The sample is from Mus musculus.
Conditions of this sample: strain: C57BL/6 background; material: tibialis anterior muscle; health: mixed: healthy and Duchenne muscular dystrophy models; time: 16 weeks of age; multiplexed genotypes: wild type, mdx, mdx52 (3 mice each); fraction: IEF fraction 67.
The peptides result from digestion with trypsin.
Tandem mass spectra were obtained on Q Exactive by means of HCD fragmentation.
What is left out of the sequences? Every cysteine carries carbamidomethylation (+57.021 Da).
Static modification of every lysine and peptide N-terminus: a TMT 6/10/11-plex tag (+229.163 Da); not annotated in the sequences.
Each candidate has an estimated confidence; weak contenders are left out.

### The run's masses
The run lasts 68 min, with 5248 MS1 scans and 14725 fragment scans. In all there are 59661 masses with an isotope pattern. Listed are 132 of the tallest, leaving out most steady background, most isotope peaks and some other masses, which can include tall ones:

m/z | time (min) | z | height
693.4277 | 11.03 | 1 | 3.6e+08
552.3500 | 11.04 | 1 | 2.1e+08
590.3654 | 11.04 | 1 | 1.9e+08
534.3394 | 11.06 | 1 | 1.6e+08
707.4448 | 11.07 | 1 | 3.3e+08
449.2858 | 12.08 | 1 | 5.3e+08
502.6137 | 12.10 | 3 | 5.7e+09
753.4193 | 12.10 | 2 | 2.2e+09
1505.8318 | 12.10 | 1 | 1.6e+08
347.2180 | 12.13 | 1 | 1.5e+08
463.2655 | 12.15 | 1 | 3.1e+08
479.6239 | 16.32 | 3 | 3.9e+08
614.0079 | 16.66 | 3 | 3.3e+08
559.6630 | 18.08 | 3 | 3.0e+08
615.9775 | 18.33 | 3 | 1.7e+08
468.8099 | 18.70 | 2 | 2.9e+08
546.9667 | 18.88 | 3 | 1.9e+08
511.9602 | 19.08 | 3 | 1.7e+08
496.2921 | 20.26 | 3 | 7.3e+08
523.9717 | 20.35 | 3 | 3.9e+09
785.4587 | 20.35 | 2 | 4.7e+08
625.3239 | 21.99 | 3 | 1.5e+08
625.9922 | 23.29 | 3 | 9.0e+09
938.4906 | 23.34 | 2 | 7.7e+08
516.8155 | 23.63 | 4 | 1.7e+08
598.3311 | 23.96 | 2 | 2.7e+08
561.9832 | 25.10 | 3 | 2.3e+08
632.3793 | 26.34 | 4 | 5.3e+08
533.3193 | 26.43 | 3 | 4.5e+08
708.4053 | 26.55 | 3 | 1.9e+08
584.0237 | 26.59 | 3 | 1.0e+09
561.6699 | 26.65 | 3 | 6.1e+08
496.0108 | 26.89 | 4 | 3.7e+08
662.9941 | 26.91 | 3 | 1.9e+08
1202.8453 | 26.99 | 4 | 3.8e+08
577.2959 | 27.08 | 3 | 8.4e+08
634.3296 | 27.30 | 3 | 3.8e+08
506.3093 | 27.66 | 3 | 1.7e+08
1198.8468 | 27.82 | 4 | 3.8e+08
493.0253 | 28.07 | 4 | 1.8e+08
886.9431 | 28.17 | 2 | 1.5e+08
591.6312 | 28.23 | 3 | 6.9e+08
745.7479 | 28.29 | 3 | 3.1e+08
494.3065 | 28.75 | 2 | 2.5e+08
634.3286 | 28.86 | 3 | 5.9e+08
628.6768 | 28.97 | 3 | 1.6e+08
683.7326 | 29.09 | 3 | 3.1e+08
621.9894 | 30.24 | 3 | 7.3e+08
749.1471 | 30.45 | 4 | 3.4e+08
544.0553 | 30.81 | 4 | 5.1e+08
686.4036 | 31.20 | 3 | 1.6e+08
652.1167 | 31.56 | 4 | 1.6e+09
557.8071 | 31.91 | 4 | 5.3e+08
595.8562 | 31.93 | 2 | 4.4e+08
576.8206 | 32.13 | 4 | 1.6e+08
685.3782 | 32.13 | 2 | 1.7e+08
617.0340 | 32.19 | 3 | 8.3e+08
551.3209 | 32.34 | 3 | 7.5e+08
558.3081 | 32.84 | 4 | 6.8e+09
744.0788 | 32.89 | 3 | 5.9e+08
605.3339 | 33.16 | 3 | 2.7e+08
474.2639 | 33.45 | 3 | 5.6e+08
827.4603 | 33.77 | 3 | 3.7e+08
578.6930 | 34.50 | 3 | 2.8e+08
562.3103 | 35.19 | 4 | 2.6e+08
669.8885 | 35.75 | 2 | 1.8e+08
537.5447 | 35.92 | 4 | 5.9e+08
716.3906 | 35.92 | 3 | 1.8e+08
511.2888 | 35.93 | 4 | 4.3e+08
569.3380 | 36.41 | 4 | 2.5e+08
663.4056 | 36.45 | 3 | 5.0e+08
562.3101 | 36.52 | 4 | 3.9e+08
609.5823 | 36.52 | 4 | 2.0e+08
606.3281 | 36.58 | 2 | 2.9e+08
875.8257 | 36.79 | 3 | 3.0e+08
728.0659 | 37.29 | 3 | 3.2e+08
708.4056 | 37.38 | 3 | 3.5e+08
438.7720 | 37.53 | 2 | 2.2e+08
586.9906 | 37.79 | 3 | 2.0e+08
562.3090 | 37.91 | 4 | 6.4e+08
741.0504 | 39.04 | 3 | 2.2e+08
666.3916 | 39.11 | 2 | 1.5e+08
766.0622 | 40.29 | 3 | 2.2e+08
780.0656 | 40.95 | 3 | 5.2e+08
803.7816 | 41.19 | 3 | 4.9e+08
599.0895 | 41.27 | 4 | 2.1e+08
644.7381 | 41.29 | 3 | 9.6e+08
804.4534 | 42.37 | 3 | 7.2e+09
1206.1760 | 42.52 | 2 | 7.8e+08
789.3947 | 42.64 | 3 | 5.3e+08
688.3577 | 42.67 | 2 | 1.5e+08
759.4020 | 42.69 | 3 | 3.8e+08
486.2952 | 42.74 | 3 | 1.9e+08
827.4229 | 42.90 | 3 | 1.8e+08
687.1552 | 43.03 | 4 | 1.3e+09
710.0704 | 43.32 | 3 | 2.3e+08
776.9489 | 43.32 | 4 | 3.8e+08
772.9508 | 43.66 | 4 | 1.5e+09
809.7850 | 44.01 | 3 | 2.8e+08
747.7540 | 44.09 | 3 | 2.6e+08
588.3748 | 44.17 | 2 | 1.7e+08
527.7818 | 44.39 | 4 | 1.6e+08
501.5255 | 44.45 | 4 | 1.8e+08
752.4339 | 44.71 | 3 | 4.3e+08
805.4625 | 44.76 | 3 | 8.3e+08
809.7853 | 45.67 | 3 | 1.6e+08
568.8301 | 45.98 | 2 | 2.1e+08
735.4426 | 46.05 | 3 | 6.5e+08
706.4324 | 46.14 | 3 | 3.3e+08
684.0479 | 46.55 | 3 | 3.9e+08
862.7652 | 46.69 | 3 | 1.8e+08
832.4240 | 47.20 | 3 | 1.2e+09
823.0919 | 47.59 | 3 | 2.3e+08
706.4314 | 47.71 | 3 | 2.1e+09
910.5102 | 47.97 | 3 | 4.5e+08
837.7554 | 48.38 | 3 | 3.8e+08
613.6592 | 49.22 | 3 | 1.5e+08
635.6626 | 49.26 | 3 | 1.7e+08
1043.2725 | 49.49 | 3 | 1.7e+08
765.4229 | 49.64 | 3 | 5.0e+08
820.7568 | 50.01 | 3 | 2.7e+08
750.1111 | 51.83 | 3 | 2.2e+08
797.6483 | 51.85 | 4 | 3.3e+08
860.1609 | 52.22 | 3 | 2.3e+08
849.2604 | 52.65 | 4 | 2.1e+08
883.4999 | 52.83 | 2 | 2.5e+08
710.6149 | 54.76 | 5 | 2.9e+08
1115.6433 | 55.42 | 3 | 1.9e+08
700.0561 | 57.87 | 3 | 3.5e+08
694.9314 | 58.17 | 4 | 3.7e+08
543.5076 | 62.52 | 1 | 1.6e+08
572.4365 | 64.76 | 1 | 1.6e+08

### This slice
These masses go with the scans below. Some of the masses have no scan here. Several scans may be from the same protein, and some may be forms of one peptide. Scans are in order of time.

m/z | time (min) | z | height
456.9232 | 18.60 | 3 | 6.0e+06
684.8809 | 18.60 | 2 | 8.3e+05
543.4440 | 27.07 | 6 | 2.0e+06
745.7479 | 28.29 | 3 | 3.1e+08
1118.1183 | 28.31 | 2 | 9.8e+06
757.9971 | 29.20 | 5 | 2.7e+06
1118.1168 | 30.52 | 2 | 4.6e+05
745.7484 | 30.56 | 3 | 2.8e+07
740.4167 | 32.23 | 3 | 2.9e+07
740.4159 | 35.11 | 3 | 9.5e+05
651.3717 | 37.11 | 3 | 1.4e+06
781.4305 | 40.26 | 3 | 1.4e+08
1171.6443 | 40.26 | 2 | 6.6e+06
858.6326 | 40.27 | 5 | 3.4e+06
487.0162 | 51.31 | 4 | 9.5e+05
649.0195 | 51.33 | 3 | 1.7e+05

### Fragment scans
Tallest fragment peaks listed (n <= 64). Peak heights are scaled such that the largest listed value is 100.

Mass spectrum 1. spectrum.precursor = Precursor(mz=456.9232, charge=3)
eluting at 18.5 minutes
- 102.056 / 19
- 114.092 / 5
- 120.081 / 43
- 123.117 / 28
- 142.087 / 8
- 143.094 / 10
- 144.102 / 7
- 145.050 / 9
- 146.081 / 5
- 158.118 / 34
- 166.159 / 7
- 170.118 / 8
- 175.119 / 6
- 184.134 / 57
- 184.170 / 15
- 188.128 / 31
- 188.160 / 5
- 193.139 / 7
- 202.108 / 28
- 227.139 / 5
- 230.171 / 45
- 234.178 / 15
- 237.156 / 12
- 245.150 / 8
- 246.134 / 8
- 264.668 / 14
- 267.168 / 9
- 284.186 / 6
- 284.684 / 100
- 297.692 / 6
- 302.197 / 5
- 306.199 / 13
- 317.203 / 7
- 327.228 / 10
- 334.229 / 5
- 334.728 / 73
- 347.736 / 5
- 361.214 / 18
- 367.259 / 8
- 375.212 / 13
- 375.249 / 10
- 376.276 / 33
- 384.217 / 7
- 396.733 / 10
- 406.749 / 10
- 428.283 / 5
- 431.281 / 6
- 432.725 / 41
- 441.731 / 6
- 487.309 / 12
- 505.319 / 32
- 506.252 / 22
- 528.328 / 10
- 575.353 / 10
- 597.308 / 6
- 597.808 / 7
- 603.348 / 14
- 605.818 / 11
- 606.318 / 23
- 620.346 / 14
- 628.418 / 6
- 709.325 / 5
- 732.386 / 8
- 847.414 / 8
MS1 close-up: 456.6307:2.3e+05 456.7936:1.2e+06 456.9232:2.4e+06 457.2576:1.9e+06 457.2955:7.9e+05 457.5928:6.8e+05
Explained peaks: 376.276 [y1] | 505.319 [y2] | 620.346 [y3] | 317.203 [b1] | 237.156 [b2²⁺] | 375.212 [b4²⁺] | 432.725 [b5²⁺] | 487.309 [y2-H2O] | 603.348 [b3-NH3] | 732.386 [b4-NH3] | 847.414 [b5-NH3] | 102.056 [imm(E)] | 120.081 [imm(F)] | 230.171 [whole tag]
Likeliest peptide: SRFEDEK
Confidence: 98%
From: Nuclear mitotic apparatus protein 1 (Numa1, E9Q7G0)

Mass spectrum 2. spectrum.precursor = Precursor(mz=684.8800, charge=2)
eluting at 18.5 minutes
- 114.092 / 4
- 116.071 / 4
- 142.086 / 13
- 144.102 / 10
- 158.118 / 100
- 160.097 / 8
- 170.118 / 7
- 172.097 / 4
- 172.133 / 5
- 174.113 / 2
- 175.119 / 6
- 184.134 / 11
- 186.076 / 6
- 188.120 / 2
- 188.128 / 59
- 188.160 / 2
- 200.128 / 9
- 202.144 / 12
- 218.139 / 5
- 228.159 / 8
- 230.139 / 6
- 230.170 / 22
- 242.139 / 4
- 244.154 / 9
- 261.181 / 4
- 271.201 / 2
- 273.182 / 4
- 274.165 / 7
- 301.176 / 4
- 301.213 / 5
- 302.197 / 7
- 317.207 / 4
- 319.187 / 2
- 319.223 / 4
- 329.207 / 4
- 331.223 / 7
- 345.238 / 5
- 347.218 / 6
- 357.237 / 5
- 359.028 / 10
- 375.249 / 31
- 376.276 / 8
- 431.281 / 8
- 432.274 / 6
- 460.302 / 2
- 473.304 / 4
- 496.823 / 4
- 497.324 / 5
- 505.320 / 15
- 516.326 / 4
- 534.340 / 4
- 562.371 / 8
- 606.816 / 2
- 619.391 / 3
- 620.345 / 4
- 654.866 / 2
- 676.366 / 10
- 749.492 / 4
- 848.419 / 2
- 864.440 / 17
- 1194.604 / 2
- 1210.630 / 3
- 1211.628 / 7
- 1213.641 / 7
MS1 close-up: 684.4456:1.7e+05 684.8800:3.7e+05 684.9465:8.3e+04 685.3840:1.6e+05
The same neutral mass as scan 1, in a different charge state and at about the same time. Shared peaks include scan 1's b1, y1, y2 and y3.
Explained peaks: 376.276 [y1] | 505.320 [y2] | 620.345 [y3] | 317.207 [b1] | 473.304 [b2] | 864.440 [b5] | 676.366 [precursor-NH3²⁺] | 230.170 [whole tag]
Likeliest peptide: SRFEDEK
Confidence: 90%
From: Nuclear mitotic apparatus protein 1 (Numa1, E9Q7G0)

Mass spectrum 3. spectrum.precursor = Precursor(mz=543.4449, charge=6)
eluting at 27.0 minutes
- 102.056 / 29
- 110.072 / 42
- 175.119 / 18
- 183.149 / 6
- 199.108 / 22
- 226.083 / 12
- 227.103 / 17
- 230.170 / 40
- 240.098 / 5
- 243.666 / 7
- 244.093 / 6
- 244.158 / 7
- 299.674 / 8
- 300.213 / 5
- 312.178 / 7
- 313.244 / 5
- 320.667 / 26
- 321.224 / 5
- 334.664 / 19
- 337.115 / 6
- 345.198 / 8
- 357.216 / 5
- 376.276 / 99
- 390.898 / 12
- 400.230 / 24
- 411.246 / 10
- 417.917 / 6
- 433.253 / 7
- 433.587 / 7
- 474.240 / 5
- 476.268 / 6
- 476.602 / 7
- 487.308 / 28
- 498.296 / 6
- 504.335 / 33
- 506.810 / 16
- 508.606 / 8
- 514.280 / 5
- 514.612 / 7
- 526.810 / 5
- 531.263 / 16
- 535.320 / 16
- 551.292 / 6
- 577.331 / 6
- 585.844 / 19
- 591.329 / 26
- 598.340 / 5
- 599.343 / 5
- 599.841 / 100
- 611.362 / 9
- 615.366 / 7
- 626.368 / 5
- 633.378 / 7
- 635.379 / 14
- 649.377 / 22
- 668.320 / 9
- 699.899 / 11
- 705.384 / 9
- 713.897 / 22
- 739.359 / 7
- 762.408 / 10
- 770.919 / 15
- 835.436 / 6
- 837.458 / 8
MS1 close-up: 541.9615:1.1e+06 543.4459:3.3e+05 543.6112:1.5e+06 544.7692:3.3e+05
Explained peaks: 175.119 [y1] | 312.178 [y2] | 411.246 [y3] | 611.362 [y5] | 837.458 [y7] | 345.198 [b1] | 474.240 [b2] | 531.263 [b3] | 668.320 [b4] | 334.664 [b4²⁺] | 739.359 [b5] | 102.056 [imm(E)] | 110.072 [imm(H)] | 230.170 [whole tag]
Likeliest peptide: DEGHAPEPIVHREEEHVPEPESIVHR as its M+2 isotope
Confidence: 90%
From: a variant or close relative of Cardiomyopathy-associated protein 5 (Cmya5, Q70KF4)

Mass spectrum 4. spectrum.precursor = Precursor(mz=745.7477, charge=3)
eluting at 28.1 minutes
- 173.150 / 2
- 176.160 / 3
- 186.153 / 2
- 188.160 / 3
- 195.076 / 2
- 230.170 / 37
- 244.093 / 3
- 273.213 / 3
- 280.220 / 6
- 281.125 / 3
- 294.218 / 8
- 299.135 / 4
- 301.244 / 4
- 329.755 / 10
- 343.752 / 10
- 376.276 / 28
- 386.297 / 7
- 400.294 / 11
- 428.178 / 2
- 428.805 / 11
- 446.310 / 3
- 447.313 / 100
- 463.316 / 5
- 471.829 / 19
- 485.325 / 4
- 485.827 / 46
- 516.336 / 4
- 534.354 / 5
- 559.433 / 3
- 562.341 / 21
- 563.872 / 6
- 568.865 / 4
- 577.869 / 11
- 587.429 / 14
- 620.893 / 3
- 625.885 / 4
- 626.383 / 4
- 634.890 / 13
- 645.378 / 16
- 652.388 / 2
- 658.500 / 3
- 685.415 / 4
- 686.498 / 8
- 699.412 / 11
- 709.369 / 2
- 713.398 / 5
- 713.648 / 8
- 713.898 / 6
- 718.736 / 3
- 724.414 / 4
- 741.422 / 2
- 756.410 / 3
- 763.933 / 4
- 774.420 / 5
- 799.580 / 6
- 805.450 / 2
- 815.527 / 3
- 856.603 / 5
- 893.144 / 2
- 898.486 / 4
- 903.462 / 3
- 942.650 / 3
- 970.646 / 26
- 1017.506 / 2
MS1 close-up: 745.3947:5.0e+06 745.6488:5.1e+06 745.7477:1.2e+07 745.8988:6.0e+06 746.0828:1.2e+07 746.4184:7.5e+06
Explained peaks: 376.276 [y1] | 447.313 [y2] | 562.341 [y3] | 709.369 [y4] | 587.429 [b1] | 294.218 [b1²⁺] | 686.498 [b2] | 343.752 [b2²⁺] | 799.580 [b3] | 400.294 [b3²⁺] | 856.603 [b4] | 428.805 [b4²⁺] | 970.646 [b5] | 485.827 [b5²⁺] | 534.354 [b6²⁺] | 577.869 [b7²⁺] | 634.890 [b8²⁺] | 699.412 [b9²⁺] | 763.933 [b10²⁺] | 645.378 [y4-CH4SO] | 774.420 [y5-CH4SO] | 903.462 [y6-CH4SO] | 1017.506 [y7-CH4SO] | 568.865 [b7-H2O²⁺] | 625.885 [b8-H2O²⁺] | 626.383 [b8-NH3²⁺] | 559.433 [a1] | 658.500 [a2] | 942.650 [a5] | 724.414 [precursor-CH4SO³⁺] | 244.093 [internal NE] | 281.125 [internal NPS-H2O] | 299.135 [internal NPS] | 428.178 [internal PSNE] | 230.170 [whole tag]
Likeliest peptide: KVLGNPSNEEM[+15.9949]N[+0.9840]AK
Confidence: 99%
From: Myosin light chain 1/3, skeletal muscle isoform (Myl1, P05977)

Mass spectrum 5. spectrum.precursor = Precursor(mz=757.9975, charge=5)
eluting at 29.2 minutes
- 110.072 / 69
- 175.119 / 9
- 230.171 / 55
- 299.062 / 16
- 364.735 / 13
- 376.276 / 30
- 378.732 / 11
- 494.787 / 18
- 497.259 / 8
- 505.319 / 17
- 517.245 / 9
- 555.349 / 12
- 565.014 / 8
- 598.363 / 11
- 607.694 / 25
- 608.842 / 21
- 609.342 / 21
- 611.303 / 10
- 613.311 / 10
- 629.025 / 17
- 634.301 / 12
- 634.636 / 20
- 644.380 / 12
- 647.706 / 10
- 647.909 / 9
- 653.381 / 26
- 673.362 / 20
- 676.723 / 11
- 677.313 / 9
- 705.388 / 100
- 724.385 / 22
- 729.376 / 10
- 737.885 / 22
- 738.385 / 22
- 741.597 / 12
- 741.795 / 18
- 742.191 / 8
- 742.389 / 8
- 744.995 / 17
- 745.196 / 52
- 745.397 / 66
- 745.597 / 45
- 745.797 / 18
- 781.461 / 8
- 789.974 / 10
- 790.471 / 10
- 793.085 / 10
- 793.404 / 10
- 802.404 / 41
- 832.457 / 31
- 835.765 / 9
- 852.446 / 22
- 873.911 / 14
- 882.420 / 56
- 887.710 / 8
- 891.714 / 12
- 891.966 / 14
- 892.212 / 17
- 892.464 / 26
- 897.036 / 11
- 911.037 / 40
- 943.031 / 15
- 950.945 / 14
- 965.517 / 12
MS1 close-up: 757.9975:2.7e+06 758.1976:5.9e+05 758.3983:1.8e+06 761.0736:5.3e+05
Explained peaks: 376.276 [y1] | 505.319 [y2] | 832.457 [y5] | 494.787 [y6²⁺] | 608.842 [y8²⁺] | 673.362 [y9²⁺] | 737.885 [y10²⁺] | 802.404 [y11²⁺] | 882.420 [y12²⁺] | 950.945 [y13²⁺] | 634.301 [y13³⁺] | 677.313 [y14³⁺] | 378.732 [b4²⁺] | 943.031 [b12²⁺] | 629.025 [b12³⁺] | 729.376 [y10-NH3²⁺] | 793.404 [y11-H2O²⁺] | 873.911 [y12-NH3²⁺] | 744.995 [precursor-CH4SO⁵⁺] | 110.072 [imm(H)] | 230.171 [whole tag] | 609.342 [y8²⁺ M+1] | 634.636 [y13³⁺ M+1] | 738.385 [y10²⁺ M+1] | 745.196 [precursor-CH4SO⁵⁺ M+1] | 745.397 [precursor-CH4SO⁵⁺ M+2] | 745.597 [precursor-CH4SO⁵⁺ M+3]
Likeliest peptide: LRQEM[+15.9949]PKPTSLEHCEEEVERPTEEK as its M+1 isotope
Confidence: 80%
Competing matches: LRQEMP[+15.9949]KPTSLEHCEEEVERPTEEK as its M+1 isotope, 10%; LRQEMPKP[+15.9949]TSLEHCEEEVERPTEEK as its M+1 isotope, 10%
From: Cardiomyopathy-associated protein 5 (Cmya5, Q70KF4)

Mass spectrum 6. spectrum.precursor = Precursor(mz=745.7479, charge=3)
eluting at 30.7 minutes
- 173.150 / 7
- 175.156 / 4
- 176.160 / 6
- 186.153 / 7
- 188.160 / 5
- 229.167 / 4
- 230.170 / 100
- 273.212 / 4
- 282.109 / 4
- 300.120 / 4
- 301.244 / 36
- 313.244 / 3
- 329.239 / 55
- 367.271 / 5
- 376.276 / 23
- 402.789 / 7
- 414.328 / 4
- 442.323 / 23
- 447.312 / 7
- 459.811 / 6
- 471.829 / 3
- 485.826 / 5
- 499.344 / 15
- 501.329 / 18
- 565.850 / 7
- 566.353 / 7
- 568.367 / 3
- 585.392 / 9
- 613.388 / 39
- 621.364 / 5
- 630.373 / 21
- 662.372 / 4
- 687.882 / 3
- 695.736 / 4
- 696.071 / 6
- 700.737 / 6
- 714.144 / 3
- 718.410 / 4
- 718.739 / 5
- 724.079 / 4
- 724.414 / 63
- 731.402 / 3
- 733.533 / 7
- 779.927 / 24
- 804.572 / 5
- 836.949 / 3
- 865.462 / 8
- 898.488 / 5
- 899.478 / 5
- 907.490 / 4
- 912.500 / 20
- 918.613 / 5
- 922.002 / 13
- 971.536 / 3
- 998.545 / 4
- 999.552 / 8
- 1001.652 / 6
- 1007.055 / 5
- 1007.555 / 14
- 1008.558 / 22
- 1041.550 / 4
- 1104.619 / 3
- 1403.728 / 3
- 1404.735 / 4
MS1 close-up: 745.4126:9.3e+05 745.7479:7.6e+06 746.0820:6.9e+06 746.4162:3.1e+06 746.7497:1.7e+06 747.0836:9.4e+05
Explained peaks: 376.276 [y1] | 733.533 [y2] | 367.271 [y2²⁺] | 804.572 [y3] | 402.789 [y3²⁺] | 918.613 [y4] | 459.811 [y4²⁺] | 662.372 [y7²⁺] | 329.239 [b1] | 442.323 [b2] | 499.344 [b3] | 613.388 [b4] | 912.500 [b7] | 1041.550 [b8] | 1001.652 [y5-CH4SO] | 630.373 [y7-CH4SO²⁺] | 301.244 [a1] | 414.328 [a2] | 585.392 [a4] | 724.414 [precursor-CH4SO³⁺] | 282.109 [internal PSN[+0.9840]-H2O] | 300.120 [internal PSN[+0.9840]] | 230.170 [whole tag]
Likeliest peptide: VLGNPSN[+0.9840]EEM[+15.9949]NAKK
Confidence: 98%
From: Myosin light chain 1/3, skeletal muscle isoform (Myl1, P05977)

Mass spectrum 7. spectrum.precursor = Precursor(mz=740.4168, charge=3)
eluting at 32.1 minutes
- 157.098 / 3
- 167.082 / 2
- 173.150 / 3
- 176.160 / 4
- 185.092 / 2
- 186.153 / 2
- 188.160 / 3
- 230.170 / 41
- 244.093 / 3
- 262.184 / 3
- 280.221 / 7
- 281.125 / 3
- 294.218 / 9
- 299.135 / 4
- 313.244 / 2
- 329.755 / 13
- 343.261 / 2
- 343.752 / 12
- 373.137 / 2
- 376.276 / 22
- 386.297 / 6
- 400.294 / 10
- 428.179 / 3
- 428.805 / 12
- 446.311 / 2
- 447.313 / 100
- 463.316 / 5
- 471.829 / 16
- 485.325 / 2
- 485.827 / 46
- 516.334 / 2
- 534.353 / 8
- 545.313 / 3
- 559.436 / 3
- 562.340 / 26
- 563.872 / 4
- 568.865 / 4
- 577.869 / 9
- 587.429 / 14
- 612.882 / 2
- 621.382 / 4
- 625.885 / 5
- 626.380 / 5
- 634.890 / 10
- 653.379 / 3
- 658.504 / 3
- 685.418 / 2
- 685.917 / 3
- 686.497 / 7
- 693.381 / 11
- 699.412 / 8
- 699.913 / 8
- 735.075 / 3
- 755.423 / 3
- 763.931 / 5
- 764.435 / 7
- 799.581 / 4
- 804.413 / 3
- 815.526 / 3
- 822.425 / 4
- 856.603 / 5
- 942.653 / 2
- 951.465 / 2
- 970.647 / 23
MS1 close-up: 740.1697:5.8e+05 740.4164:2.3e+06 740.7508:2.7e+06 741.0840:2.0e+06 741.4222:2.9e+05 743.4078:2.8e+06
Compared with scan 4, the neutral mass is about 15.99 Da lighter. Shared peaks include scan 4's b6²⁺, b7²⁺, b8²⁺, b9²⁺, b10²⁺, y1, y2 and y3. Shifted by that mass: scan 4's y4 to 693.381.
Explained peaks: 376.276 [y1] | 447.313 [y2] | 562.340 [y3] | 693.381 [y4] | 822.425 [y5] | 951.465 [y6] | 587.429 [b1] | 294.218 [b1²⁺] | 686.497 [b2] | 343.752 [b2²⁺] | 799.581 [b3] | 400.294 [b3²⁺] | 856.603 [b4] | 428.805 [b4²⁺] | 970.647 [b5] | 485.827 [b5²⁺] | 534.353 [b6²⁺] | 577.869 [b7²⁺] | 634.890 [b8²⁺] | 699.412 [b9²⁺] | 763.931 [b10²⁺] | 545.313 [y3-NH3] | 804.413 [y5-H2O] | 568.865 [b7-H2O²⁺] | 625.885 [b8-H2O²⁺] | 626.380 [b8-NH3²⁺] | 755.423 [b10-NH3²⁺] | 559.436 [a1] | 658.504 [a2] | 942.653 [a5] | 157.098 [internal PS-CO] | 167.082 [internal PS-H2O] | 185.092 [internal PS] | 244.093 [internal NE] | 281.125 [internal NPS-H2O] | 299.135 [internal NPS] | 373.137 [internal NEE] | 428.179 [internal PSNE] | 230.170 [whole tag] | 699.913 [b9²⁺ M+1] | 764.435 [b10²⁺ M+1]
Likeliest peptide: KVLGNPSNEEMN[+0.9840]AK
Confidence: 99%
From: Myosin light chain 1/3, skeletal muscle isoform (Myl1, P05977)

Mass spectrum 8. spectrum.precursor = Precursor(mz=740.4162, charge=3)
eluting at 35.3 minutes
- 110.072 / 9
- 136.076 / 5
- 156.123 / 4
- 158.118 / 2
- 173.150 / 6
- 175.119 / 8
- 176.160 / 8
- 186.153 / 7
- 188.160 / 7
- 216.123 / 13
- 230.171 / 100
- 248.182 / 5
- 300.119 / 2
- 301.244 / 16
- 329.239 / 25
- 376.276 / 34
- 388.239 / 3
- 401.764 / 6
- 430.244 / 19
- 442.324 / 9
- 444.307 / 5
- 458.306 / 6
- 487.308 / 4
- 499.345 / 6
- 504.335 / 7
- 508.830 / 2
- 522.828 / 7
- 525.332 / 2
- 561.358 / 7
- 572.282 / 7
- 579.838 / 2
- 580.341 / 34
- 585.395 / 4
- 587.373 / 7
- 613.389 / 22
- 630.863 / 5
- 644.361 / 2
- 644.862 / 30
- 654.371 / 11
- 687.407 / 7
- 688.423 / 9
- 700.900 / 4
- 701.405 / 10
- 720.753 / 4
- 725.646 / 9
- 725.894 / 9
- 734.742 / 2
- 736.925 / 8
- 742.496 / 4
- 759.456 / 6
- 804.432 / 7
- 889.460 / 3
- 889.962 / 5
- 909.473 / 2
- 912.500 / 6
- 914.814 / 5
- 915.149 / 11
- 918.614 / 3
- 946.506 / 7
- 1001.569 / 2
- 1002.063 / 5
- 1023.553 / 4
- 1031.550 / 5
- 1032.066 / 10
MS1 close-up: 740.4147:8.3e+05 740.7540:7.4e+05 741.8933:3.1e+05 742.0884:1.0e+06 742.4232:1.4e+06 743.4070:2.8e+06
Against scan 6, this peptide measures about 16.00 Da lighter. The peaks in common include that scan's b1, b2, b3, b4, b7, y1 and y4. Moved by the same mass, divided by the ion's charge: scan 6's y7²⁺ to 654.371.
Explained peaks: 376.276 [y1] | 918.614 [y4] | 525.332 [y5²⁺] | 654.371 [y7²⁺] | 889.460 [y12²⁺] | 329.239 [b1] | 442.324 [b2] | 499.345 [b3] | 613.389 [b4] | 912.500 [b7] | 301.244 [a1] | 585.395 [a4] | 734.742 [precursor-NH3³⁺] | 300.119 [internal PSN[+0.9840]] | 230.171 [whole tag] | 889.962 [y12²⁺ M+1]
Likeliest peptide: VLGNPSN[+0.9840]EEMNAKK
Confidence: 98%
From: Myosin light chain 1/3, skeletal muscle isoform (Myl1, P05977)

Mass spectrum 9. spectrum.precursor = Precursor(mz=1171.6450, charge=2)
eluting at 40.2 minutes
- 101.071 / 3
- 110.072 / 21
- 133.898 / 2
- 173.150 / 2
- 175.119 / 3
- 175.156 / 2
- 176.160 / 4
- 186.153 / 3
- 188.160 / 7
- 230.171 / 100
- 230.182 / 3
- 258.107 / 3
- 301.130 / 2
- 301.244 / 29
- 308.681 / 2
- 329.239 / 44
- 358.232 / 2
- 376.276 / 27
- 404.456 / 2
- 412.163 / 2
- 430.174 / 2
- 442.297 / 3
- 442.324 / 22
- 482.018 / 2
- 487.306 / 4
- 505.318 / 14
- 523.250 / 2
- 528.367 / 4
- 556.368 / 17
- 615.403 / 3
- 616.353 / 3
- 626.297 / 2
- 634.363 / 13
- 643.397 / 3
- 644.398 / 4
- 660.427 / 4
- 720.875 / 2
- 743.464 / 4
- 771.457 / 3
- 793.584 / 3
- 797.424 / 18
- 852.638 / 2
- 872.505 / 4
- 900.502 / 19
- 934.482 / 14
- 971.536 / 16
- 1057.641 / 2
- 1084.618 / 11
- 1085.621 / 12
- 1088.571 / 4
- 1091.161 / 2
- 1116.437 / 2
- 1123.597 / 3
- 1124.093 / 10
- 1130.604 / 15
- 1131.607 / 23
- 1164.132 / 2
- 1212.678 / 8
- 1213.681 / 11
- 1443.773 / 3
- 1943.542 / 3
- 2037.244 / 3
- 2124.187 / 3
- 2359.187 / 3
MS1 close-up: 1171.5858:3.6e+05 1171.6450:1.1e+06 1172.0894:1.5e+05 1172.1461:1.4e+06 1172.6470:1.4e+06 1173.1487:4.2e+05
Explained peaks: 376.276 [y1] | 505.318 [y2] | 634.363 [y3] | 797.424 [y4] | 934.482 [y5] | 1130.604 [y7] | 329.239 [b1] | 442.324 [b2] | 556.368 [b3] | 643.397 [b4] | 771.457 [b5] | 900.502 [b6] | 971.536 [b7] | 1084.618 [b8] | 1212.678 [b9] | 487.306 [y2-H2O] | 616.353 [y3-H2O] | 301.244 [a1] | 528.367 [a3] | 615.403 [a4] | 743.464 [a5] | 872.505 [a6] | 258.107 [internal QE] | 301.130 [internal HY] | 412.163 [internal HYE-H2O] | 430.174 [internal HYE] | 626.297 [internal PVHYE] | 101.071 [imm(Q)] | 110.072 [imm(H)] | 230.171 [whole tag] | 1085.621 [b8 M+1] | 1213.681 [b9 M+1]
Likeliest peptide: VLNSQEALQPVHYEEK
Confidence: 99%
From: Amine oxidase [flavin-containing] B (Maob, Q8BW75)

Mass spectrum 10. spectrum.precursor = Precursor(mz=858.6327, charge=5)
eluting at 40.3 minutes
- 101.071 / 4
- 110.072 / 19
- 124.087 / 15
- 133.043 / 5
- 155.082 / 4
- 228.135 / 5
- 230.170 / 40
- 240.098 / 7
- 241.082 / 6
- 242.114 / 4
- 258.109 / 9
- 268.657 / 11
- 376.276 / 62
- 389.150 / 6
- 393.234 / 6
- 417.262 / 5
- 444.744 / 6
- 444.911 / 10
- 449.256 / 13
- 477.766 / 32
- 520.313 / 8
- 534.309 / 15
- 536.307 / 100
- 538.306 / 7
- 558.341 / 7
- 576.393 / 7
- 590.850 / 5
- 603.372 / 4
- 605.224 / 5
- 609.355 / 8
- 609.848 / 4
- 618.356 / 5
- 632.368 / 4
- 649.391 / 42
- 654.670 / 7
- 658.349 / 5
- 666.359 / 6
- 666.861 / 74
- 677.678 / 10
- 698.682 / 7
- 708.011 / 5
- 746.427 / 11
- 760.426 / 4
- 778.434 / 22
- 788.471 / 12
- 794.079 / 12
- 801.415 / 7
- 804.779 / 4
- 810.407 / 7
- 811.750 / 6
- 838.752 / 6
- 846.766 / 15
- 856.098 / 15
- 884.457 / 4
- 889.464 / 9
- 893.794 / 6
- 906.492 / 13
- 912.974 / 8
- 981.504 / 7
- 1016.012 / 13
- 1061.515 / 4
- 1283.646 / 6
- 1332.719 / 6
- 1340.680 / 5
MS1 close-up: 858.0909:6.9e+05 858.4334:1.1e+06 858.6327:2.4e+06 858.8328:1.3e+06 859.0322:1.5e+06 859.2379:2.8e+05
Explained peaks: 376.276 [y1] | 536.307 [y2] | 268.657 [y2²⁺] | 649.391 [y3] | 778.434 [y4] | 906.492 [y5] | 609.355 [b6²⁺] | 1332.719 [b7] | 666.861 [b7²⁺] | 444.911 [b7³⁺] | 912.974 [b11²⁺] | 981.504 [b12²⁺] | 654.670 [b12³⁺] | 1061.515 [b13²⁺] | 708.011 [b13³⁺] | 810.407 [b16³⁺] | 1283.646 [b17²⁺] | 856.098 [b17³⁺] | 893.794 [b18³⁺] | 632.368 [y3-NH3] | 760.426 [y4-H2O] | 889.464 [y5-NH3] | 444.744 [y5-H2O²⁺] | 155.082 [internal PG] | 228.135 [internal VQ] | 240.098 [internal QE-H2O] | 242.114 [internal PGS] | 258.109 [internal QE] | 389.150 [internal PGSM[+15.9949]] | 558.341 [internal PPLHI] | 605.224 [internal PGSM[+15.9949]SE] | 101.071 [imm(Q)] | 110.072 [imm(H)] | 133.043 [imm(C(cam))] | 230.170 [whole tag]
Likeliest peptide: RESEKEN[+0.9840]YLSEHCPPLHIPGSM[+15.9949]SEVQELCK as its M+1 isotope
Confidence: 90%
From: Troponin I, fast skeletal muscle (Tnni2, P13412)

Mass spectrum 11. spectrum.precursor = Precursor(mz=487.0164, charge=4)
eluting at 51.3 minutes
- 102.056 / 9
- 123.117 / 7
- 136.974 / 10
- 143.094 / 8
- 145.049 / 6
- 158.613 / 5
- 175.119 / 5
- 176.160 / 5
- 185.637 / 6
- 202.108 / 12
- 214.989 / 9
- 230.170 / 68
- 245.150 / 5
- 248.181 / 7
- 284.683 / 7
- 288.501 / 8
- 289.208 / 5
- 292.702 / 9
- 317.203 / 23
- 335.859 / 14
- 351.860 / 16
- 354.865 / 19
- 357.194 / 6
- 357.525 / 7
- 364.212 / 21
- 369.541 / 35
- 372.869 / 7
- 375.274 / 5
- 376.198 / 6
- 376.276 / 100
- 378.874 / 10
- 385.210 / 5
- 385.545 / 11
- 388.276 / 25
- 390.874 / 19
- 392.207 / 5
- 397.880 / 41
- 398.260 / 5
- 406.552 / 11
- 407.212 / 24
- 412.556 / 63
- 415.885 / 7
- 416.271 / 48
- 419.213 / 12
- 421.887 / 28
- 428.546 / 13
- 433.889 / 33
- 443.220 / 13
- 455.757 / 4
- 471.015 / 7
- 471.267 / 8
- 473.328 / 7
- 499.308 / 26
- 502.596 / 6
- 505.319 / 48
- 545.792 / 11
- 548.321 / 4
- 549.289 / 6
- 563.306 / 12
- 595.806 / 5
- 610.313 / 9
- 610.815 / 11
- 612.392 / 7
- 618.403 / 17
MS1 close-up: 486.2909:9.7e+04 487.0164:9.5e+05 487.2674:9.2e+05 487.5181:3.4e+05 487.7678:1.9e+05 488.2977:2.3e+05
Explained peaks: 376.276 [y1] | 505.319 [y2] | 618.403 [y3] | 317.203 [b1] | 416.271 [b2] | 563.306 [b3] | 398.260 [b2-H2O] | 499.308 [b3-CH4SO] | 612.392 [b4-CH4SO] | 289.208 [a1] | 388.276 [a2] | 471.015 [precursor-CH4SO⁴⁺] | 102.056 [imm(E)] | 230.170 [whole tag] | 471.267 [precursor-CH4SO⁴⁺ M+1]
Likeliest peptide: SVM[+15.9949]LQIAATELEK, carrying a calcium ion in place of two protons (+37.947 Da) at an undetermined site
Confidence: 90%
From: Troponin I, fast skeletal muscle (Tnni2, P13412)

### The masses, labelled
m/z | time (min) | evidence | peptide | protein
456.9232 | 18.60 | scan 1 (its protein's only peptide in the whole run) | SRFEDEK | Numa1 (rests on one peptide)
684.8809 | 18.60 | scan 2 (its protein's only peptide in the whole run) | SRFEDEK | Numa1 (rests on one peptide)
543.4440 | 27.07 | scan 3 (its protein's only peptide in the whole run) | DEGHAPEPIVHREEEHVPEPESIVHR as its M+2 isotope | a variant or close relative of Cmya5 (rests on one peptide)
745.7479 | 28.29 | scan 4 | KVLGNPSNEEM[+15.9949]N[+0.9840]AK | Myl1
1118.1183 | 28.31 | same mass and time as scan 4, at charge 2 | KVLGNPSNEEM[+15.9949]N[+0.9840]AK | Myl1
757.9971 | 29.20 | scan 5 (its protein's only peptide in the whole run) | LRQEM[+15.9949]PKPTSLEHCEEEVERPTEEK as its M+1 isotope (site uncertain) | Cmya5 (rests on one peptide)
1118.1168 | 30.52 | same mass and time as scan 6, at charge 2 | VLGNPSN[+0.9840]EEM[+15.9949]NAKK | Myl1
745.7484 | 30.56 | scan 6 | VLGNPSN[+0.9840]EEM[+15.9949]NAKK | Myl1
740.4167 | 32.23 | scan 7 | KVLGNPSNEEMN[+0.9840]AK | Myl1
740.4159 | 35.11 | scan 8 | VLGNPSN[+0.9840]EEMNAKK | Myl1
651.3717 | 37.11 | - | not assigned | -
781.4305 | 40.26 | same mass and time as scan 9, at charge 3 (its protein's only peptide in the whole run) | VLNSQEALQPVHYEEK | Maob (rests on one peptide)
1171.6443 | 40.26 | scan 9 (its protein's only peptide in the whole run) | VLNSQEALQPVHYEEK | Maob (rests on one peptide)
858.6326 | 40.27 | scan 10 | RESEKEN[+0.9840]YLSEHCPPLHIPGSM[+15.9949]SEVQELCK as its M+1 isotope | Tnni2
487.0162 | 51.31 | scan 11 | SVM[+15.9949]LQIAATELEK + a calcium ion in place of two protons (+37.947 Da) (site open) | Tnni2
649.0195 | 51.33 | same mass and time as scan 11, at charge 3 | SVM[+15.9949]LQIAATELEK, carrying a calcium ion in place of two protons (+37.947 Da) at an undetermined site | Tnni2

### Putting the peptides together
- Scans 3 and 5: 2 peptides of Cardiomyopathy-associated protein 5 (Cmya5, Q70KF4) or of its close relatives.
- Scans 4, 6, 7 and 8: 2 peptides of Myosin light chain 1/3, skeletal muscle isoform (Myl1, P05977). These scans cover residues 87-101 of its 188 residues.
- Scans 10 and 11: 2 peptides of Troponin I, fast skeletal muscle (Tnni2, P13412). These scans cover residues 20-32 and 37-66 of its 182 residues.